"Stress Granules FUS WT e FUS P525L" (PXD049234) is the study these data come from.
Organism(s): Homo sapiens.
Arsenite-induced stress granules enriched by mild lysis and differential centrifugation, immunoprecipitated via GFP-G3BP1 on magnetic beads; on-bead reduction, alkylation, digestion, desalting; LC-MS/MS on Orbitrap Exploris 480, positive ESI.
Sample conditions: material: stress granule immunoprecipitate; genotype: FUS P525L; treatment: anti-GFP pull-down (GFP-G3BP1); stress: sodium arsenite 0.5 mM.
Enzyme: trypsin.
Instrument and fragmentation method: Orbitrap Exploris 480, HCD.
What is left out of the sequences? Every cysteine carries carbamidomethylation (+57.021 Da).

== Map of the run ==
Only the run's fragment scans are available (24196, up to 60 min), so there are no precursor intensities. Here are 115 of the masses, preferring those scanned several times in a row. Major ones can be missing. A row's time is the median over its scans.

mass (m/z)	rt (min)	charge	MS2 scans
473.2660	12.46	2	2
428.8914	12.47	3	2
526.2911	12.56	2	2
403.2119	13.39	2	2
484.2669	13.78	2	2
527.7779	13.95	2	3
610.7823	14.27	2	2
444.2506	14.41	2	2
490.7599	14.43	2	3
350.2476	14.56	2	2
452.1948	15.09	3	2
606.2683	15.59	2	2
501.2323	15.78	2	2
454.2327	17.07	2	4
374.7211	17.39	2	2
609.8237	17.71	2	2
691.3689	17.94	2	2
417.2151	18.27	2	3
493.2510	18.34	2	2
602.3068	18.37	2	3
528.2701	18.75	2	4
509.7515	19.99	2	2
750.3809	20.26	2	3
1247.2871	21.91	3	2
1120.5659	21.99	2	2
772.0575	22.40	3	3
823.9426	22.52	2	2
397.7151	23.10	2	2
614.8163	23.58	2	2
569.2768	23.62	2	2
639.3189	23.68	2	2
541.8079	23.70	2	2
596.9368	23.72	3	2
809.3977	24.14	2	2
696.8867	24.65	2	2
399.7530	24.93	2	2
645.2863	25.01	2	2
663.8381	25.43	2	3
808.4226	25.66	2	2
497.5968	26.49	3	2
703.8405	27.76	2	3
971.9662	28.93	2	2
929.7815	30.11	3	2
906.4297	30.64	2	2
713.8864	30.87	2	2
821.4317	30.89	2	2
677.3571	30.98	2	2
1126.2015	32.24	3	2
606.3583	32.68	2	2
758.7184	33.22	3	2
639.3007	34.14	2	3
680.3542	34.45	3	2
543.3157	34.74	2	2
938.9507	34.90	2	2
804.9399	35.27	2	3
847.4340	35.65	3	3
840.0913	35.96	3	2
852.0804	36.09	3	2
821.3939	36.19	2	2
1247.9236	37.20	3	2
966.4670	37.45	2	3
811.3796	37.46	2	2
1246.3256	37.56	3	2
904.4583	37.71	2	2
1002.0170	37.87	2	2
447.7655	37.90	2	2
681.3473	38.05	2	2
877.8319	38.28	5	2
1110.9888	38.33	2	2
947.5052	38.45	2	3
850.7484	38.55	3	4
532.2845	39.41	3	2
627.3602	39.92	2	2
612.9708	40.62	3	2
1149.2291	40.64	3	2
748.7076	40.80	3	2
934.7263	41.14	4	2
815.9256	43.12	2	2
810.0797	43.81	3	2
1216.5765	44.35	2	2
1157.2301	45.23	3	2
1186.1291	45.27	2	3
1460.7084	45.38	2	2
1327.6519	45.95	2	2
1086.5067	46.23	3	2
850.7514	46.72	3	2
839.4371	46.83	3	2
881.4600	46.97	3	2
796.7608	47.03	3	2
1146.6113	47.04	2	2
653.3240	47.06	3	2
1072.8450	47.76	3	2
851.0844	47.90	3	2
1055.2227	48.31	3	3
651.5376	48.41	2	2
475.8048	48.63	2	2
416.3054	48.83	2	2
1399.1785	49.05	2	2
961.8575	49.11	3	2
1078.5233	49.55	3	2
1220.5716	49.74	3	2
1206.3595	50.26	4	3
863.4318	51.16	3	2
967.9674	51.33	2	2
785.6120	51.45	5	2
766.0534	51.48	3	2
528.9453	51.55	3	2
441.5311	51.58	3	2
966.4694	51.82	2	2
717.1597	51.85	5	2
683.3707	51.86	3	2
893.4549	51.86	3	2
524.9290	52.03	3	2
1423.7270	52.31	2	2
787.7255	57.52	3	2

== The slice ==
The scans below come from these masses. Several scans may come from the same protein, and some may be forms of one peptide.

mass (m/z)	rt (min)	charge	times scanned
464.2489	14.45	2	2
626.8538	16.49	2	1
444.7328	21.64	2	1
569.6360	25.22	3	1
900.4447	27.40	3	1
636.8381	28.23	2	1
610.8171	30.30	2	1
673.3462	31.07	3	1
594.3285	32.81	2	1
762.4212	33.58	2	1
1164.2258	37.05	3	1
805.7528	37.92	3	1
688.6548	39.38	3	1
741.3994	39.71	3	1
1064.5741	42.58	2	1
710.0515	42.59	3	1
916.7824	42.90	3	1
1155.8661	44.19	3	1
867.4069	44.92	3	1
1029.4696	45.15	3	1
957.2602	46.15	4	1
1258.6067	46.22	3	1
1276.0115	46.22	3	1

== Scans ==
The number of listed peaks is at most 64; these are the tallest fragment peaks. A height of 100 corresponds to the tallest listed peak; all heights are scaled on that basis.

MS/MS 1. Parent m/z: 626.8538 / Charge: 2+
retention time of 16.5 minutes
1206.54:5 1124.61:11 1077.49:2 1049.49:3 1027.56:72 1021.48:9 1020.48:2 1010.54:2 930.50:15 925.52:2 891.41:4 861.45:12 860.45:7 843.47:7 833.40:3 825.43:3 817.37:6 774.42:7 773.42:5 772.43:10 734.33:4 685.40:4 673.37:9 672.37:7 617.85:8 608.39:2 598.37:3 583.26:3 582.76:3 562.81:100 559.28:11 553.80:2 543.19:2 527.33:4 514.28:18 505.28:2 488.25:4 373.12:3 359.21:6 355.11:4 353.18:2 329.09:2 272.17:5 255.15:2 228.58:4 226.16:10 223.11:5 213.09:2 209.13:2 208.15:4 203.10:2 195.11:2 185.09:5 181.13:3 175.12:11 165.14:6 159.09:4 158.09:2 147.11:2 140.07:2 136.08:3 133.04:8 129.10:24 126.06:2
Shortlist:
1. KPPSASSAPALAR [almost certain, 99%]
Marked peaks:
ion	m/z
y12²⁺	562.81
y11	1027.56
y11²⁺	514.28
y10	930.50
y1	175.12
y12	1124.61
b2	226.16
y8	772.43
parent-H2O²⁺	617.85
y9	843.47
int PS	185.09
y7	685.40
b2-H2O	208.15
y5	527.33
y6	598.37
y12-H2O²⁺	553.80
b2-NH3	209.13
y1-NH3	158.09
int PP	195.11
int PPSA	353.18
y11-H2O²⁺	505.28

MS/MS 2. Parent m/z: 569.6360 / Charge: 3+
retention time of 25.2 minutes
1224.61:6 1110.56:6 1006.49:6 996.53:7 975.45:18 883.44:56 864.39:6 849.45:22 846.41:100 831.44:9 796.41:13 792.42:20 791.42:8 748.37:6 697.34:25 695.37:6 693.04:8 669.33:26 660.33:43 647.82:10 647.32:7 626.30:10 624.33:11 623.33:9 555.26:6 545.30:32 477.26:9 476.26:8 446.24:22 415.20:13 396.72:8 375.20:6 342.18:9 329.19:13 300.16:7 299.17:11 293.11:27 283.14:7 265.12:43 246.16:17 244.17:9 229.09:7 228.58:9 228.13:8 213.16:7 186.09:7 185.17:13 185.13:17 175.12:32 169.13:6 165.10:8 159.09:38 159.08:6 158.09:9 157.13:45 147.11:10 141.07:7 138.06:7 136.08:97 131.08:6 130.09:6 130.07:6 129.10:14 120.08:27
Shortlist:
1. ALNALNNISVAAENHR [almost certain, 99%]
Marked peaks:
ion	m/z
y8	883.44
a2	157.13
y1	175.12
y6	697.34
b2	185.13
y7	796.41
b3	299.17
y5	626.30
y1-NH3	158.09
int LNN	342.18
y9	996.53
y11	1224.61
y4	555.26
y10	1110.56
Another precursor seems to contribute: YEWDVAEAR (2+, m/z 569.76): y2 246.16, b2 293.11, y3 375.20, y4 446.24, y5 545.30, y6 660.33, y7 846.41, y8 975.45

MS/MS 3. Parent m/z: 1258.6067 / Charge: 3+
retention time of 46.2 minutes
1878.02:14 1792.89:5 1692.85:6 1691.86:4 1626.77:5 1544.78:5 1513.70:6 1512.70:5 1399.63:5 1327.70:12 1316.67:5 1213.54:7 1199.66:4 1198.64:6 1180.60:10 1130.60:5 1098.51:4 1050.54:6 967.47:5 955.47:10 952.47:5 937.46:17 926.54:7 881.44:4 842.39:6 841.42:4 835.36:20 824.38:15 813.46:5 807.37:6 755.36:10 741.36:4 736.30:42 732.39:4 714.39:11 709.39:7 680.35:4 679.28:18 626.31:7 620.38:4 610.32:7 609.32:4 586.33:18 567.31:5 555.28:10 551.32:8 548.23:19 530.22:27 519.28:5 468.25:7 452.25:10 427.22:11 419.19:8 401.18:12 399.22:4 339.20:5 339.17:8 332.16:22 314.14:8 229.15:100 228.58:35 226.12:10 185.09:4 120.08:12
Shortlist: unidentified

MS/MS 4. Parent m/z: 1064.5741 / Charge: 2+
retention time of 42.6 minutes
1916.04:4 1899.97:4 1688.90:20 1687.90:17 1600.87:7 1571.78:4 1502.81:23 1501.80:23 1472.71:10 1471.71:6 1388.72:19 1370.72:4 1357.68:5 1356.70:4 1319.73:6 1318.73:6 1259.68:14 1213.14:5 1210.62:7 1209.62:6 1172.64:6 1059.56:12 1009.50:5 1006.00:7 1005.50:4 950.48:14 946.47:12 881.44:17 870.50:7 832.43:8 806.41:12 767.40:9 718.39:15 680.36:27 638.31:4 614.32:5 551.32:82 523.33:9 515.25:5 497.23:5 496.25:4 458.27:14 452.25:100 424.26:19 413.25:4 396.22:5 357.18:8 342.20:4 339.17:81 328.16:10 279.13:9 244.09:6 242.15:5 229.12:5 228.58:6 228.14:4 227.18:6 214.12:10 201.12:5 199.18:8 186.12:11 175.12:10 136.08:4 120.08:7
Shortlist:
1. NVGGISVIESLLNNPYPSVR [almost certain, 99%]
Marked peaks:
ion	m/z
y13 M+1	1502.81
y13	1501.80
y15 M+1	1688.90
y12	1388.72
y15	1687.90
y6	718.39
y11	1259.68
y4	458.27
y9	1059.56
y8	946.47
a2	186.12
b4	328.16
b2	214.12
y1	175.12
y7	832.43
y14	1600.87
y10	1172.64
int GGI	228.14
Y immonium	136.08
int VIE	342.20

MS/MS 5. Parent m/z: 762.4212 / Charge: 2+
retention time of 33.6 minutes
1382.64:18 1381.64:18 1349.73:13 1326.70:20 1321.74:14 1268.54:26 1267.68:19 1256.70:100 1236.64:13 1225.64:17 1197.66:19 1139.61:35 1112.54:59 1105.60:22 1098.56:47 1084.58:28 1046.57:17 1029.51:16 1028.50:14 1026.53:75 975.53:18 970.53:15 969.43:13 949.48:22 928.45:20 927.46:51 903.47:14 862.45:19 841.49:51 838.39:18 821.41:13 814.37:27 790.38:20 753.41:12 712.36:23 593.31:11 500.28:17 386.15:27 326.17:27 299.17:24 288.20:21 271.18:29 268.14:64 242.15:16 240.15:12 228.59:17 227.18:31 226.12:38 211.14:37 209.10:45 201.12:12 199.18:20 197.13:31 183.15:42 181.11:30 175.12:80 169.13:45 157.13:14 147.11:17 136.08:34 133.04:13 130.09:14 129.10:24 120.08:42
Shortlist:
1. [Gln->pyro-Glu]-QRPLALNTVEMLR [almost certain, 99%]
Marked peaks:
ion	m/z
y11	1256.70
y1	175.12
b2	268.14
y2-NH3	271.18
int ALN	299.17
b10	1105.60
y2	288.20
y7	862.45
y8	975.53
y9	1046.57
a12	1321.74
b11	1236.64
b12	1349.73
a2	240.15
parent-H2O²⁺	753.41

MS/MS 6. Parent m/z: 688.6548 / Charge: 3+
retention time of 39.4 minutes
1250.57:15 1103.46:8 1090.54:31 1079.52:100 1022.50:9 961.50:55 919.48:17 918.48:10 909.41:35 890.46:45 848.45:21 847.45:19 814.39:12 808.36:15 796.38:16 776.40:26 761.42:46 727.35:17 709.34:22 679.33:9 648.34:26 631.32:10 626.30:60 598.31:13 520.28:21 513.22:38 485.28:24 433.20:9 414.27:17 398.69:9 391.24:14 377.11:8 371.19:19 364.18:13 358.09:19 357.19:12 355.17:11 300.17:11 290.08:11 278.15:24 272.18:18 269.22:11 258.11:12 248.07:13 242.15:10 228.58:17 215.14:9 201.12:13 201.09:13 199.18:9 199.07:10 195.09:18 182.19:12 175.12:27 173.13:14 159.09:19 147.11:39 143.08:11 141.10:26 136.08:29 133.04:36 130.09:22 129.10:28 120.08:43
Shortlist:
1. GHGGGFLTSCEAELQELMK [almost certain, 99%]
Marked peaks:
ion	m/z
b7	626.30
y8	961.50
y6	761.42
y7	890.46
F immonium	120.08
y1	147.11
b6	513.22
C(cam) immonium	133.04
y9	1090.54
y1-H2O	129.10
y5	648.34
y2	278.15
b8-H2O	709.34
y1-NH3	130.09
y4	520.28
int ELQ	371.19
b2	195.09
b8	727.35
b9-H2O	796.38
y10	1250.57
y3	391.24
int EA	201.09
int SC	248.07
a7	598.31
b8²⁺	364.18
int QE	258.11
b9	814.39
b8-H2O²⁺	355.17
int CE	290.08
int LQ	242.15
y5-NH3	631.32
int LT	215.14
b9-H2O²⁺	398.69
b11	1103.46
int SCE	377.11

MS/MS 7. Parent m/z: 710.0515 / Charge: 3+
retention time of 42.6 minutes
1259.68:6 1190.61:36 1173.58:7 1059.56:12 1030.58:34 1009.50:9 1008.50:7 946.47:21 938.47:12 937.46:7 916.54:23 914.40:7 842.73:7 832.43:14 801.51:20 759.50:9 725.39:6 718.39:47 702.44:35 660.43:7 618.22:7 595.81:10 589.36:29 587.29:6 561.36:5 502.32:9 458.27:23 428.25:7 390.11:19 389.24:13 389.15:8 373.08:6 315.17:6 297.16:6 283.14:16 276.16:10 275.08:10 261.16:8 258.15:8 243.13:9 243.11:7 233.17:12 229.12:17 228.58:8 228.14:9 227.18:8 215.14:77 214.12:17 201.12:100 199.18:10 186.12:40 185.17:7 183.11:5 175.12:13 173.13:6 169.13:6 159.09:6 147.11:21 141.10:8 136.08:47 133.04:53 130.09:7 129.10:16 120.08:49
Same neutral mass as scan 4, at another charge and at about the same time. Shared peaks include that scan's b2, y1, y4, y6, y7, y8, y9 and y11.
Shortlist:
1. NVGGISVIESLLNNPYPSVR [highly likely, 90%]
Marked peaks:
ion	m/z
Y immonium	136.08
y6	718.39
a2	186.12
y4	458.27
y8	946.47
b2	214.12
y7	832.43
y1	175.12
y9	1059.56
int GGI	228.14
int GIS	258.15
int SLLN	428.25
y11	1259.68
int GGIS	315.17

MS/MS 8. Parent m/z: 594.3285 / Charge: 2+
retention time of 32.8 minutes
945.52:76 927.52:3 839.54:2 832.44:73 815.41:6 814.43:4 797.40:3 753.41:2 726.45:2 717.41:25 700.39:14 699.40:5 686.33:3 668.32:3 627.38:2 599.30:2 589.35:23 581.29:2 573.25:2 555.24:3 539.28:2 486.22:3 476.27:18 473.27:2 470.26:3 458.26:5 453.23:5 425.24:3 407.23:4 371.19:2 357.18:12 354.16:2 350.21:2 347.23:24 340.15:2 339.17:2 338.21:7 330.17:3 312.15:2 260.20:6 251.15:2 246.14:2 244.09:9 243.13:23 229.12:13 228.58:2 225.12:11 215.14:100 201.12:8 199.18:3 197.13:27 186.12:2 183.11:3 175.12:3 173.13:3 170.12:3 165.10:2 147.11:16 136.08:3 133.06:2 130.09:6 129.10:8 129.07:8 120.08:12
Shortlist:
1. EILDQLESLK [almost certain, 99%]
Marked peaks:
ion	m/z
a2	215.14
y8	945.52
y7	832.44
y6	717.41
y3	347.23
b2	243.13
y5	589.35
y4	476.27
y1	147.11
y6-NH3	700.39
int LD	229.12
int LDQ	357.18
b2-H2O	225.12
int DQ	244.09
int SL	201.12
y1-H2O	129.10
b3-H2O	338.21
y1-NH3	130.09
y2	260.20
y7-NH3	815.41
y4-H2O	458.26
y6-H2O	699.40
b4-H2O	453.23
y7-H2O	814.43
int ILDQ	470.26
y8-H2O	927.52
int DQLE	486.22
int LES	330.17
int SL-H2O	183.11
int SL-CO	173.13
int LES-H2O	312.15
b5	599.30
b5-H2O	581.29
y8²⁺	473.27
y6-H2O²⁺	350.21
int QLE	371.19

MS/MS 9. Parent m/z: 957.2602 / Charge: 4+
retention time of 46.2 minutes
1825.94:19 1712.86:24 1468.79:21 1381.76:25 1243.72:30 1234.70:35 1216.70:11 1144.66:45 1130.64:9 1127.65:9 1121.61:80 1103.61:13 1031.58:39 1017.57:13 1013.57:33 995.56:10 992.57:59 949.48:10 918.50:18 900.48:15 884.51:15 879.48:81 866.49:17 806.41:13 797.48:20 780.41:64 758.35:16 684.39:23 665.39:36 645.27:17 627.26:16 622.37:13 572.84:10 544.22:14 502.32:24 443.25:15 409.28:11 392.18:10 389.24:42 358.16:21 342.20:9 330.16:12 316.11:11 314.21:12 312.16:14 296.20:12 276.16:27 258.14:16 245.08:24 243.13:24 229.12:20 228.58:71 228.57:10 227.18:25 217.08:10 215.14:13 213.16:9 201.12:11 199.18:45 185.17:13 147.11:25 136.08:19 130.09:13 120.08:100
Shortlist:
1. LISLEQLSFLVLDEADTLLDESFLELVDYILEK [almost certain, 99%]
Marked peaks:
ion	m/z
F immonium	120.08
y7	879.48
y9	1121.61
y6	780.41
y8	992.57
a2	199.18
b10	1144.66
y3	389.24
b9	1031.58
y5	665.39
y10	1234.70
b9-H2O	1013.57
b11	1243.72
y2	276.16
b2	227.18
y11	1381.76
y1	147.11
y4	502.32
y14	1712.86
int DE	245.08
int LE	243.13
b6	684.39
y12	1468.79
int LDE	358.16
b7	797.48
int LD	229.12
Y immonium	136.08
y15	1825.94
b8-H2O	866.49
y2-H2O	258.14
b8	884.51
int ISLE	443.25
int SLE-H2O	312.16
y9-H2O	1103.61
int TL	215.14
int LV-CO	185.17
y1-NH3	130.09
b3	314.21
int SLE	330.16
b3-H2O	296.20
int DEA	316.11
int IS	201.12
b4-H2O	409.28
int DT	217.08
int DYI	392.18
int LLD	342.20
int LV	213.16
b10-NH3	1127.65

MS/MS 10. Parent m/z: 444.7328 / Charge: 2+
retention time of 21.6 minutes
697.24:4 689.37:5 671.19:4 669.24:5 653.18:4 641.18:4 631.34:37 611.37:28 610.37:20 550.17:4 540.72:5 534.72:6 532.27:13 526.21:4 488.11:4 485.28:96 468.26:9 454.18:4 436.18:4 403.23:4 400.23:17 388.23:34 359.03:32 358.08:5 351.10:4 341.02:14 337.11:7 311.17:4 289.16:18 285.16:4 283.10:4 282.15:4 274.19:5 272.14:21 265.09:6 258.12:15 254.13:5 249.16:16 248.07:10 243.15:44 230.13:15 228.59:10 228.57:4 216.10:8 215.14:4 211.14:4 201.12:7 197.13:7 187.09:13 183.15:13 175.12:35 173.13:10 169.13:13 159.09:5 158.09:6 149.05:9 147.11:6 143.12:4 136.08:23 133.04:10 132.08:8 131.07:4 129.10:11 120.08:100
Shortlist:
1. AWVEEVR [almost certain, 99%]
Marked peaks:
ion	m/z
y5	631.34
y1	175.12
b2	258.12
a2	230.13
y4	532.27
y1-NH3	158.09
y2	274.19
W immonium	159.09
y3	403.23

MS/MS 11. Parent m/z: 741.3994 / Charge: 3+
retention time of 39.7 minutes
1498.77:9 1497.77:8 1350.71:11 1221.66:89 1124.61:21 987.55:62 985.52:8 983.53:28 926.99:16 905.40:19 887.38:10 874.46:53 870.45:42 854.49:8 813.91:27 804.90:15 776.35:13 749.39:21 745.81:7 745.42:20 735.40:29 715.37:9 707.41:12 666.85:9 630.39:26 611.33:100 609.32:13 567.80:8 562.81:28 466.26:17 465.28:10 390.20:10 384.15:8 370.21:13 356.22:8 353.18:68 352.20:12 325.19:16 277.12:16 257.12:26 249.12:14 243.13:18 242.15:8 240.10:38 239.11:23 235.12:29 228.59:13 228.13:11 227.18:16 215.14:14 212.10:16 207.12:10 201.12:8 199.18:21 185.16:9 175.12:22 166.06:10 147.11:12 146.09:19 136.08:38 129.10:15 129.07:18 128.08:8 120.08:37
Shortlist:
1. QQLLLEFEPHLEDTLLQR [almost certain, 99%]
Marked peaks:
ion	m/z
y10²⁺	611.33
y10	1221.66
b3-NH3	353.18
y8	987.55
y7	874.46
y14²⁺	870.45
b2-NH3	240.10
F immonium	120.08
int PH	235.12
parent-H2O³⁺	735.40
y9²⁺	562.81
y13²⁺	813.91
y5	630.39
b2	257.12
b2-H2O	239.11
y1	175.12
y9	1124.61
y12²⁺	749.39
int LL-CO	199.18
y6	745.42
int LE	243.13
b4-NH3	466.26
int EF	277.12
int LL	227.18
y15²⁺	926.99
y13-H2O²⁺	804.90
int TL	215.14
int EF-CO	249.12
b10-H2O²⁺	609.32
b3	370.21
b3-H2O	352.20
b6-H2O	707.41
y11	1350.71
int LEF	390.20
int PH-CO	207.12
b4-H2O	465.28
y11-H2O²⁺	666.85
y12 M+1	1498.77
int QL	242.15
int LLE	356.22
y12	1497.77
b7-H2O	854.49

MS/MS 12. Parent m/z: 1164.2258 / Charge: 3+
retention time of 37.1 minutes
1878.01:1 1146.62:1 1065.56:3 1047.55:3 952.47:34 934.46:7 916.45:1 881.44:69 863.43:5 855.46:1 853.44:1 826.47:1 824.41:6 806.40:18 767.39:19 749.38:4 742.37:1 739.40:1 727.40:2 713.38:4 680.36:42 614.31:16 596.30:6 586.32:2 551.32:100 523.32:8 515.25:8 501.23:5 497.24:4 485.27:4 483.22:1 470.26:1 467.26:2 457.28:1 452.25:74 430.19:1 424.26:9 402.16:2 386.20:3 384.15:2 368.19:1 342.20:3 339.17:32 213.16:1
Shortlist: none found

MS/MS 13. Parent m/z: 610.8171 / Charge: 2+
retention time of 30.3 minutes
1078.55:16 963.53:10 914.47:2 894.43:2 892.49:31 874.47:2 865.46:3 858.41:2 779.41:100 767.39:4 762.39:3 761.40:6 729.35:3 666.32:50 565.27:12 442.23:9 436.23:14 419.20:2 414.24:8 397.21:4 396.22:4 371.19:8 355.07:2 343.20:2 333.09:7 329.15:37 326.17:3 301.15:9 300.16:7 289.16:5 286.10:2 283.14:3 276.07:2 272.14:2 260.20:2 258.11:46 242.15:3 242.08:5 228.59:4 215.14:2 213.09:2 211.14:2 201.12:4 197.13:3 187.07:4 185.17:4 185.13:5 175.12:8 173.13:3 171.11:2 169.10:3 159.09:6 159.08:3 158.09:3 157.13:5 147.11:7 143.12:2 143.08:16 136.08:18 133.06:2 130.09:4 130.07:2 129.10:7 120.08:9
Shortlist:
1. AADAILTEFGGR [almost certain, 99%]
Marked peaks:
ion	m/z
y7	779.41
y6	666.32
b3	258.11
b4	329.15
y8	892.49
b2	143.08
y10	1078.55
y4	436.23
y5	565.27
y9	963.53
b5	442.23
a4	301.15
F immonium	120.08
a5	414.24
y1	175.12
int ADAI	371.19
int DAI	300.16
y7-H2O	761.40
y3	289.16
int AI	185.13
int AI-CO	157.13
int AD	187.07
b8-H2O	767.39
y7-NH3	762.39
int AD-CO	159.08
y1-NH3	158.09
int LT-H2O	197.13
y4-NH3	419.20
b9-H2O	914.47
y3-NH3	272.14
int LT	215.14

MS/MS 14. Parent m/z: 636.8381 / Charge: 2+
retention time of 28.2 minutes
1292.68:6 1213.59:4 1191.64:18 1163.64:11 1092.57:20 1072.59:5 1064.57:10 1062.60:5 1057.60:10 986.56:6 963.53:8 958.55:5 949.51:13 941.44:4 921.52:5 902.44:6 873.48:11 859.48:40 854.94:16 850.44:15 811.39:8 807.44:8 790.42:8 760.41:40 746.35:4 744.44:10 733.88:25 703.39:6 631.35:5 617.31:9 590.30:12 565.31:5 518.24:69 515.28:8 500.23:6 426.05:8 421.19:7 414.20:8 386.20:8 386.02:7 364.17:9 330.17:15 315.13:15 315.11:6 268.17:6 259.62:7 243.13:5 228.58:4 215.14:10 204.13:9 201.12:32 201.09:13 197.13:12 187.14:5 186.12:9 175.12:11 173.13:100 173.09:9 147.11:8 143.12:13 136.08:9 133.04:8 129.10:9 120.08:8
Shortlist:
1. AENVVGIGTWAR [almost certain, 99%]
Marked peaks:
ion	m/z
y8	859.48
y7	760.41
b3	315.13
b2	201.09
y5	590.30
y1	175.12
a2	173.09
b4	414.20
a4	386.20
y6	703.39
y10	1072.59
y9	958.55

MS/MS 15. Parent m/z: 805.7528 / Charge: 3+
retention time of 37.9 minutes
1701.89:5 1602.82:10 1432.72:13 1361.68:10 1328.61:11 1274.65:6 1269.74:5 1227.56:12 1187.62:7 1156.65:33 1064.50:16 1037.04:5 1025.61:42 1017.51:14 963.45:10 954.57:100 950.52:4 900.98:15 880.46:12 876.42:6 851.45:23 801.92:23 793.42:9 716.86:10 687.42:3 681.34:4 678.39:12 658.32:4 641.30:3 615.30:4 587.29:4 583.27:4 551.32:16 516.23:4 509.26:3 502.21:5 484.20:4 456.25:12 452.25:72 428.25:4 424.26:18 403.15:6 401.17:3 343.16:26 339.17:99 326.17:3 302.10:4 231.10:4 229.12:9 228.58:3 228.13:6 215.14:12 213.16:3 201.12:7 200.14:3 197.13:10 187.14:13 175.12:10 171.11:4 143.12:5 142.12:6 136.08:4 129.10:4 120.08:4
Shortlist:
1. ITEGDVVVGIASSGLHSN[Deamidated]GFSLVR [almost certain, 98%]
Marked peaks:
ion	m/z
y16²⁺	801.92
y17²⁺	851.45
y18²⁺	900.98
y9	1017.51
a2	187.14
y14	1432.72
y8	880.46
b2	215.14
y6	678.39
y16	1602.82
b2-H2O	197.13
y14²⁺	716.86
y1	175.12
y13	1361.68
y7	793.42
y11	1187.62
int TEGD	403.15
y12	1274.65
y17	1701.89
int EGD	302.10
b5	516.23
y13²⁺	681.34
y19²⁺	950.52
F immonium	120.08
b6	615.30
int EGDV	401.17
y9²⁺	509.26
b3-H2O	326.17

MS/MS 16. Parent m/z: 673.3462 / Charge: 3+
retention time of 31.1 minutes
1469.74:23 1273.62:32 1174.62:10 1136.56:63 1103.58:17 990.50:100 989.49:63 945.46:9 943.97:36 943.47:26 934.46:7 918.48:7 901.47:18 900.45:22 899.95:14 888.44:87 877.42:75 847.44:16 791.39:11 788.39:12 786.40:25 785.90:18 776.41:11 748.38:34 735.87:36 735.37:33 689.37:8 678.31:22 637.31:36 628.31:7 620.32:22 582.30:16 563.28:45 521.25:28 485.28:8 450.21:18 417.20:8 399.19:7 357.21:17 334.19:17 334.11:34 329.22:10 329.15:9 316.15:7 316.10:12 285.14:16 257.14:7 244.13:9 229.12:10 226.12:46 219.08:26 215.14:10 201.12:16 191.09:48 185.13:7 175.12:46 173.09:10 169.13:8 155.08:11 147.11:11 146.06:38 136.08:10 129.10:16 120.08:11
Shortlist:
1. VNDLVGTSMTVLQEQQQK [highly likely, 90%]
Marked peaks:
ion	m/z
b8	786.40
b14-H2O	1469.74
y7	901.47
y1-H2O	129.10
y6	788.39
y1	147.11
b3	329.15
Another precursor seems to contribute: MSDLTPVHFTPLDSSVDR (3+, m/z 672.99): y1 175.12, b2 219.08, b3 334.11, y5 563.28, y6 678.31, y7 791.39, y8 888.44, y9 989.49, y10 1136.56, y11 1273.62

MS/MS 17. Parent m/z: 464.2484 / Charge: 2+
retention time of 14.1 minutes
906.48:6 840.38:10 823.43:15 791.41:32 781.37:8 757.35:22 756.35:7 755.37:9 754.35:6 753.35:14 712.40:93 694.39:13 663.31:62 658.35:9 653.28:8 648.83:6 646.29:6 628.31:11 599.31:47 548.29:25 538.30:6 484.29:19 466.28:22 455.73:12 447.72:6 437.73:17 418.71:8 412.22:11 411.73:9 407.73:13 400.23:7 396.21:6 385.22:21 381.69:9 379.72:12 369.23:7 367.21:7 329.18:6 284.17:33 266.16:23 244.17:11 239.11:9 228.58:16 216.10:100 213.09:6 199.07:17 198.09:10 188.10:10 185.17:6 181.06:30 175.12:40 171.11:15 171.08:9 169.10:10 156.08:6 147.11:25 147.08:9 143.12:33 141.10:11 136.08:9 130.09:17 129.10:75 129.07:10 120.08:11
Shortlist:
1. SQLDVTHK [almost certain, 99%]
Marked peaks:
ion	m/z
b2	216.10
y6	712.40
y1-H2O	129.10
y5	599.31
y2	284.17
y1	147.11
y2-H2O	266.16
y4-H2O	466.28
y3	385.22
y4	484.29
y1-NH3	130.09
b2-NH3	199.07
y7-NH3	823.43
y6-H2O	694.39
y7-NH3²⁺	412.22
a2	188.10
b2-H2O	198.09
int TH	239.11
y7-H2O²⁺	411.73
y3-H2O	367.21
b3	329.18

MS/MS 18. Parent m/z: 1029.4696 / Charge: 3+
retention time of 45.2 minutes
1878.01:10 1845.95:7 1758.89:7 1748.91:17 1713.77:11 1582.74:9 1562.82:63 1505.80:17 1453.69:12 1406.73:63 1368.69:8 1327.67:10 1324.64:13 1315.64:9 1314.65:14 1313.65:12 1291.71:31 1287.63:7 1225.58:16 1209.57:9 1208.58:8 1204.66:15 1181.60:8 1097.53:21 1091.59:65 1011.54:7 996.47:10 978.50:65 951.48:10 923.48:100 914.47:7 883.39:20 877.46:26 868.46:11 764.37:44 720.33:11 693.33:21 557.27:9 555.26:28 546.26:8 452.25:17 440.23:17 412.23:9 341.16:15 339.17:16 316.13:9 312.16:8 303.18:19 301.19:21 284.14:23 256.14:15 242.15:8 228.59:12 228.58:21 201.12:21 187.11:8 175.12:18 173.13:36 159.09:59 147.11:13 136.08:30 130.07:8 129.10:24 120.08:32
Shortlist:
1. SIWENGDSLEELMEEVQTLYYSADHK [highly likely, 90%]
Marked peaks:
ion	m/z
W immonium	159.09
a2	173.13
Y immonium	136.08
y1-H2O	129.10
y9	1097.53
b2	201.12
y7	883.39
y10	1225.58
y1	147.11
y11	1324.64
y12	1453.69
y14	1713.77
y6	720.33
y8	996.47
y13	1582.74
y5	557.27

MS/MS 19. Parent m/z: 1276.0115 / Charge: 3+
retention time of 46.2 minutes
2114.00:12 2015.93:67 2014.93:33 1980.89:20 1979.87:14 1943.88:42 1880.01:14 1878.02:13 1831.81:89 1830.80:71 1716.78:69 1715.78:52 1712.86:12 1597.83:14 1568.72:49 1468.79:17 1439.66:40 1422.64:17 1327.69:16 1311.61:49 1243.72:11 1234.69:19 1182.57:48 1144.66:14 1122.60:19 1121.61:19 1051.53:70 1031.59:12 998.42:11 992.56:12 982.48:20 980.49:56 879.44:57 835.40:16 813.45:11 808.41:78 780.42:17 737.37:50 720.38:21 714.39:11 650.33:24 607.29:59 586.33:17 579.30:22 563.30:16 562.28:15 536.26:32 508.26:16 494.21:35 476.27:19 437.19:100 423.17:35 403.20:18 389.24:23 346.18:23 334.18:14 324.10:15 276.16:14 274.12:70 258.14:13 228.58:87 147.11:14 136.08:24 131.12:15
Same neutral mass as scan 9, at another charge and at about the same time. Shared peaks include scan 9's y2, y3, y6, y8, y9, y10, y12 and y14.
Shortlist:
1. LISLEQLSFLVLDEADTLLDESFLELVDYILEK [highly likely, 90%]
Marked peaks:
ion	m/z
Y immonium	136.08
y3	389.24
y10	1234.69
y9	1121.61
y6	780.42
y12	1468.79
b10	1144.66
y2	276.16
y13	1597.83
y1	147.11
y2-H2O	258.14
b9	1031.59
y14	1712.86
y8	992.56
b11	1243.72
Another precursor seems to contribute: LCYVALDFEQEMATAASSSSLEK (2+, m/z 1275.59): b2 274.12, b3 437.19, y4 476.27, b4 536.26, y5 563.30, b5 607.29, y6 650.33, b6 720.38, y7 737.37, y8 808.41, b7 835.40, y9 879.44, y10 980.49, b8 982.48, y11 1051.53, y12 1182.57, y13 1311.61, y14 1439.66, y15 1568.72, y16 1715.78, y17 1830.80, y18 1943.88, y19 2014.93, y20 2114.00

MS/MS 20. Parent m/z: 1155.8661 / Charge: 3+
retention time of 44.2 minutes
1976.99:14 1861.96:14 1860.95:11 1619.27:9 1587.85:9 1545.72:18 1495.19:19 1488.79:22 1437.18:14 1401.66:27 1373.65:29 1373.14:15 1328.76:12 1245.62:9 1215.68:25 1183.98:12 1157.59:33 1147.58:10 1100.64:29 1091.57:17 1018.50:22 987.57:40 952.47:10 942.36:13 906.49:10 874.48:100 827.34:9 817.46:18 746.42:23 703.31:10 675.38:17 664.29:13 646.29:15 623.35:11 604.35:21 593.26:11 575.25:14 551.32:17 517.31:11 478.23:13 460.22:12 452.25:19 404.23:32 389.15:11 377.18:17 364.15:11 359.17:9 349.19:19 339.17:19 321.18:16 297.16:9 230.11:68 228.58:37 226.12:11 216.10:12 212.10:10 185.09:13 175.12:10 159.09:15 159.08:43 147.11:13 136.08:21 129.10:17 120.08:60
Shortlist:
1. TGAFTDAGPDSDFHAN[Deamidated]GTDVCLDLLGAAASLWAK [highly likely, 85%]
Marked peaks:
ion	m/z
y9	874.48
b3	230.11
F immonium	120.08
b2	159.08
y10	987.57
y3	404.23
y26²⁺ M+1	1373.65
y11	1100.64
y27²⁺	1401.66
y12	1215.68
y7	746.42
y14	1488.79
y5	604.35
a4	349.19
y8	817.46
y1-H2O	129.10
b4	377.18
y6	675.38
W immonium	159.09
b7-H2O	646.29
y26²⁺	1373.14
y18 M+1	1861.96
y28²⁺	1437.18
b6-H2O	575.25
y1	147.11
b5	478.23
b7	664.29
y13	1328.76
b5-H2O	460.22
y18	1860.95
b6	593.26
y4	517.31
int AGP	226.12
int FTD	364.15
int CLD	389.15
b8-H2O	703.31
b3-H2O	212.10
b4-H2O	359.17
y15	1587.85

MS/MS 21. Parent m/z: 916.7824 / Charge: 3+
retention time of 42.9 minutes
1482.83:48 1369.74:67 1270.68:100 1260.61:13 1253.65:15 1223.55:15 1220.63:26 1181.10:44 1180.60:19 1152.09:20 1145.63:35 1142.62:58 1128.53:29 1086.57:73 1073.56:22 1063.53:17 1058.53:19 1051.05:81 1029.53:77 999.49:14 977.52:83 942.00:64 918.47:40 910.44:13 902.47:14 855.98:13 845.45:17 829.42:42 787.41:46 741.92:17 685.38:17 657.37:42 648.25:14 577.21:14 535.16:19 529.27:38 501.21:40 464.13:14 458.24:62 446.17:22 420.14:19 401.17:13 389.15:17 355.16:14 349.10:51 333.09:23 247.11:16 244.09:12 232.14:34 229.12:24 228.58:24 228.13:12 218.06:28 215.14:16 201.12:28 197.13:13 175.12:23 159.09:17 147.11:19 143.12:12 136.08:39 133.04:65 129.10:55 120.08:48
Shortlist:
1. LDCGMAFAGDEVLVQLLSGDKAPEGR [almost certain, 99%]
Marked peaks:
ion	m/z
y12	1270.68
y19²⁺	977.52
y20²⁺	1051.05
y10	1029.53
y21²⁺	1086.57
y13	1369.74
C(cam) immonium	133.04
y18²⁺	942.00
y4	458.24
y11	1142.62
int CGM	349.10
y14	1482.83
F immonium	120.08
y23²⁺ M+1	1181.10
y6	657.37
y8	829.42
y5	529.27
y2	232.14
a2	201.12
int CG	218.06
b2	229.12
y1	175.12
int DCG	333.09
b4	446.17
y22²⁺	1152.09
int CGMA	420.14
y23²⁺	1180.60
y13²⁺	685.38
b3	389.15
y14²⁺	741.92
y12-NH3	1253.65
int DCGM	464.13
int APEG	355.16
b6	648.25
b5	577.21
y24²⁺	1260.61
y16²⁺	855.98
int GDEV	401.17
int AGD	244.09
int VQ	228.13

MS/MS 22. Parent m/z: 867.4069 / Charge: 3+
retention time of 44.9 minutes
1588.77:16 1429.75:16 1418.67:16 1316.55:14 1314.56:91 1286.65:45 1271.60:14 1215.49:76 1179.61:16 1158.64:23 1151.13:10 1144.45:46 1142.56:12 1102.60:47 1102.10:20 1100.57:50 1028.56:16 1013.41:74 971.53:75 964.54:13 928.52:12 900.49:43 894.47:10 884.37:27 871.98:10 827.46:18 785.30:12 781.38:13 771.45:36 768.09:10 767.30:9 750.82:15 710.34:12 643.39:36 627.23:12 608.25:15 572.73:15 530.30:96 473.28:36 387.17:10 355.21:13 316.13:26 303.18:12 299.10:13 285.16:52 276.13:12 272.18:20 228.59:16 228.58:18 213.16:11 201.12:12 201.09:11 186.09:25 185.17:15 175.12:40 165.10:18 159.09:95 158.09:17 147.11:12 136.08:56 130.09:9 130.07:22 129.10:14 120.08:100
Shortlist:
1. CQ[Ammonia-loss]FAHSAVEMAVWEAEQLGGLQR [more likely than not, 70%]
Marked peaks:
ion	m/z
F immonium	120.08
y5	530.30
W immonium	159.09
b12	1314.56
b11	1215.49
y9	971.53
b9	1013.41
y10	1100.57
b10	1144.45
y11	1286.65
y8	900.49
y1	175.12
y4	473.28
y6	643.39
y7	771.45
b8	884.37
int WE	316.13
y1-NH3	158.09
b13²⁺	750.82
b11²⁺	608.25
b10²⁺	572.73
b7	785.30
y2	303.18
b5	627.23
int EA	201.09
int WEA	387.17
b7-H2O	767.30

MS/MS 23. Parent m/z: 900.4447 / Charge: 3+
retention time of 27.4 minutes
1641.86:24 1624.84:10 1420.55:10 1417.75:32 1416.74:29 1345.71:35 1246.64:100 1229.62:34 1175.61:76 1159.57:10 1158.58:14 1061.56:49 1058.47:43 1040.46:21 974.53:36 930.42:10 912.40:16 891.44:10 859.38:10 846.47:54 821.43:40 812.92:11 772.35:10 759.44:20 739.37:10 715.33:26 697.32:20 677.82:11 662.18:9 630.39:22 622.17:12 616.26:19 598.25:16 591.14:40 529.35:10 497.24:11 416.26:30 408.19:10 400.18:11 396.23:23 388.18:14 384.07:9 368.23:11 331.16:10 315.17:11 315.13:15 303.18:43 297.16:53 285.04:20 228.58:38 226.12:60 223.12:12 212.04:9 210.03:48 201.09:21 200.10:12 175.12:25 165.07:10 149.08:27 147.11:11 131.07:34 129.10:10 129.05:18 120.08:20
Shortlist:
1. AEAGADTVGSAQPQAVANSQSETLLGAR [almost certain, 99%]
Marked peaks:
ion	m/z
y12	1246.64
y11	1175.61
int QP	226.12
y8	846.47
int AQP	297.16
y10	1061.56
b12	1058.47
y3	303.18
y16²⁺	821.43
y9	974.53
y13	1345.71
y12-NH3	1229.62
y14 M+1	1417.75
y4	416.26
y14	1416.74
b8	715.33
y1	175.12
y16	1641.86
int PQAV	396.23
y6	630.39
b2	201.09
b12-H2O	1040.46
y7	759.44
b8-H2O	697.32
b7	616.26
b11-H2O	912.40
b7-H2O	598.25
int AGAD	315.13
y11-NH3	1158.58
int AQ	200.10
y16-NH3²⁺	812.92
b5	400.18
int VGSA	315.17
y16-NH3	1624.84
b10	859.38
b9	772.35
y5	529.35
b11	930.42

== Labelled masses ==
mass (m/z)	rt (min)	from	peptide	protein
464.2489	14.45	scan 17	SQLDVTHK	CEP63
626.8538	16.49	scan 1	KPPSASSAPALAR	MEX3D
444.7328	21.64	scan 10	AWVEEVR	NOL10
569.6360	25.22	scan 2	ALNALNNISVAAENHR	ARMCX4
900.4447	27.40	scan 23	AEAGADTVGSAQPQAVANSQSETLLGAR	ARMCX4
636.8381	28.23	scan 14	AENVVGIGTWAR	ARMCX4
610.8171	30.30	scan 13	AADAILTEFGGR	HELZ2
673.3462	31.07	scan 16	VNDLVGTSMTVLQEQQQK	CEP63
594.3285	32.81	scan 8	EILDQLESLK	CEP63
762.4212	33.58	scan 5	[Gln->pyro-Glu]-QRPLALNTVEMLR	TOP3B
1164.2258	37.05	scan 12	unknown	-
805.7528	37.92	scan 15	ITEGDVVVGIASSGLHSN[Deamidated]GFSLVR	GART
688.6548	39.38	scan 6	GHGGGFLTSCEAELQELMK	CEP63
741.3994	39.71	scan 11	QQLLLEFEPHLEDTLLQR	RADIL
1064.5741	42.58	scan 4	NVGGISVIESLLNNPYPSVR	ARMCX4
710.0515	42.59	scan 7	NVGGISVIESLLNNPYPSVR	ARMCX4
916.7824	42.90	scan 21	LDCGMAFAGDEVLVQLLSGDKAPEGR	HELZ2
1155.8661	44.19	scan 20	TGAFTDAGPDSDFHAN[Deamidated]GTDVCLDLLGAAASLWAK	MEX3D
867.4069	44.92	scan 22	CQ[Ammonia-loss]FAHSAVEMAVWEAEQLGGLQR (uncertain)	HELZ2, if the peptide is right
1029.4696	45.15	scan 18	SIWENGDSLEELMEEVQTLYYSADHK	IVNS1ABP
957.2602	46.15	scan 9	LISLEQLSFLVLDEADTLLDESFLELVDYILEK	DDX28
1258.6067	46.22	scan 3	unknown	-
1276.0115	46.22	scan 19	LISLEQLSFLVLDEADTLLDESFLELVDYILEK	DDX28

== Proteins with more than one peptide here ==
- Scans 1 and 20: 2 peptides of RNA-binding protein MEX3D (MEX3D, Q86XN8). These scans cover residues 342-375 and 586-598 of its 651 residues.
- Scans 2, 4, 7, 14 and 23: 4 peptides of Armadillo repeat-containing X-linked protein 4 (ARMCX4, Q5H9R4). These scans cover residues 978-1005, 1171-1182, 2081-2100 and 2103-2118 of its 2290 residues.
- Scans 6, 8, 16 and 17: 4 peptides of Centrosomal protein of 63 kDa (CEP63, Q96MT8). These scans cover residues 12-30, 66-73, 234-251 and 461-470 of its 703 residues.
- Scans 13 and 21: 2 peptides of 3'-5' exoribonuclease HELZ2 (HELZ2, Q9BYK8). These scans cover residues 148-159 and 1408-1433 of its 2896 residues. Scan 22 may belong here too.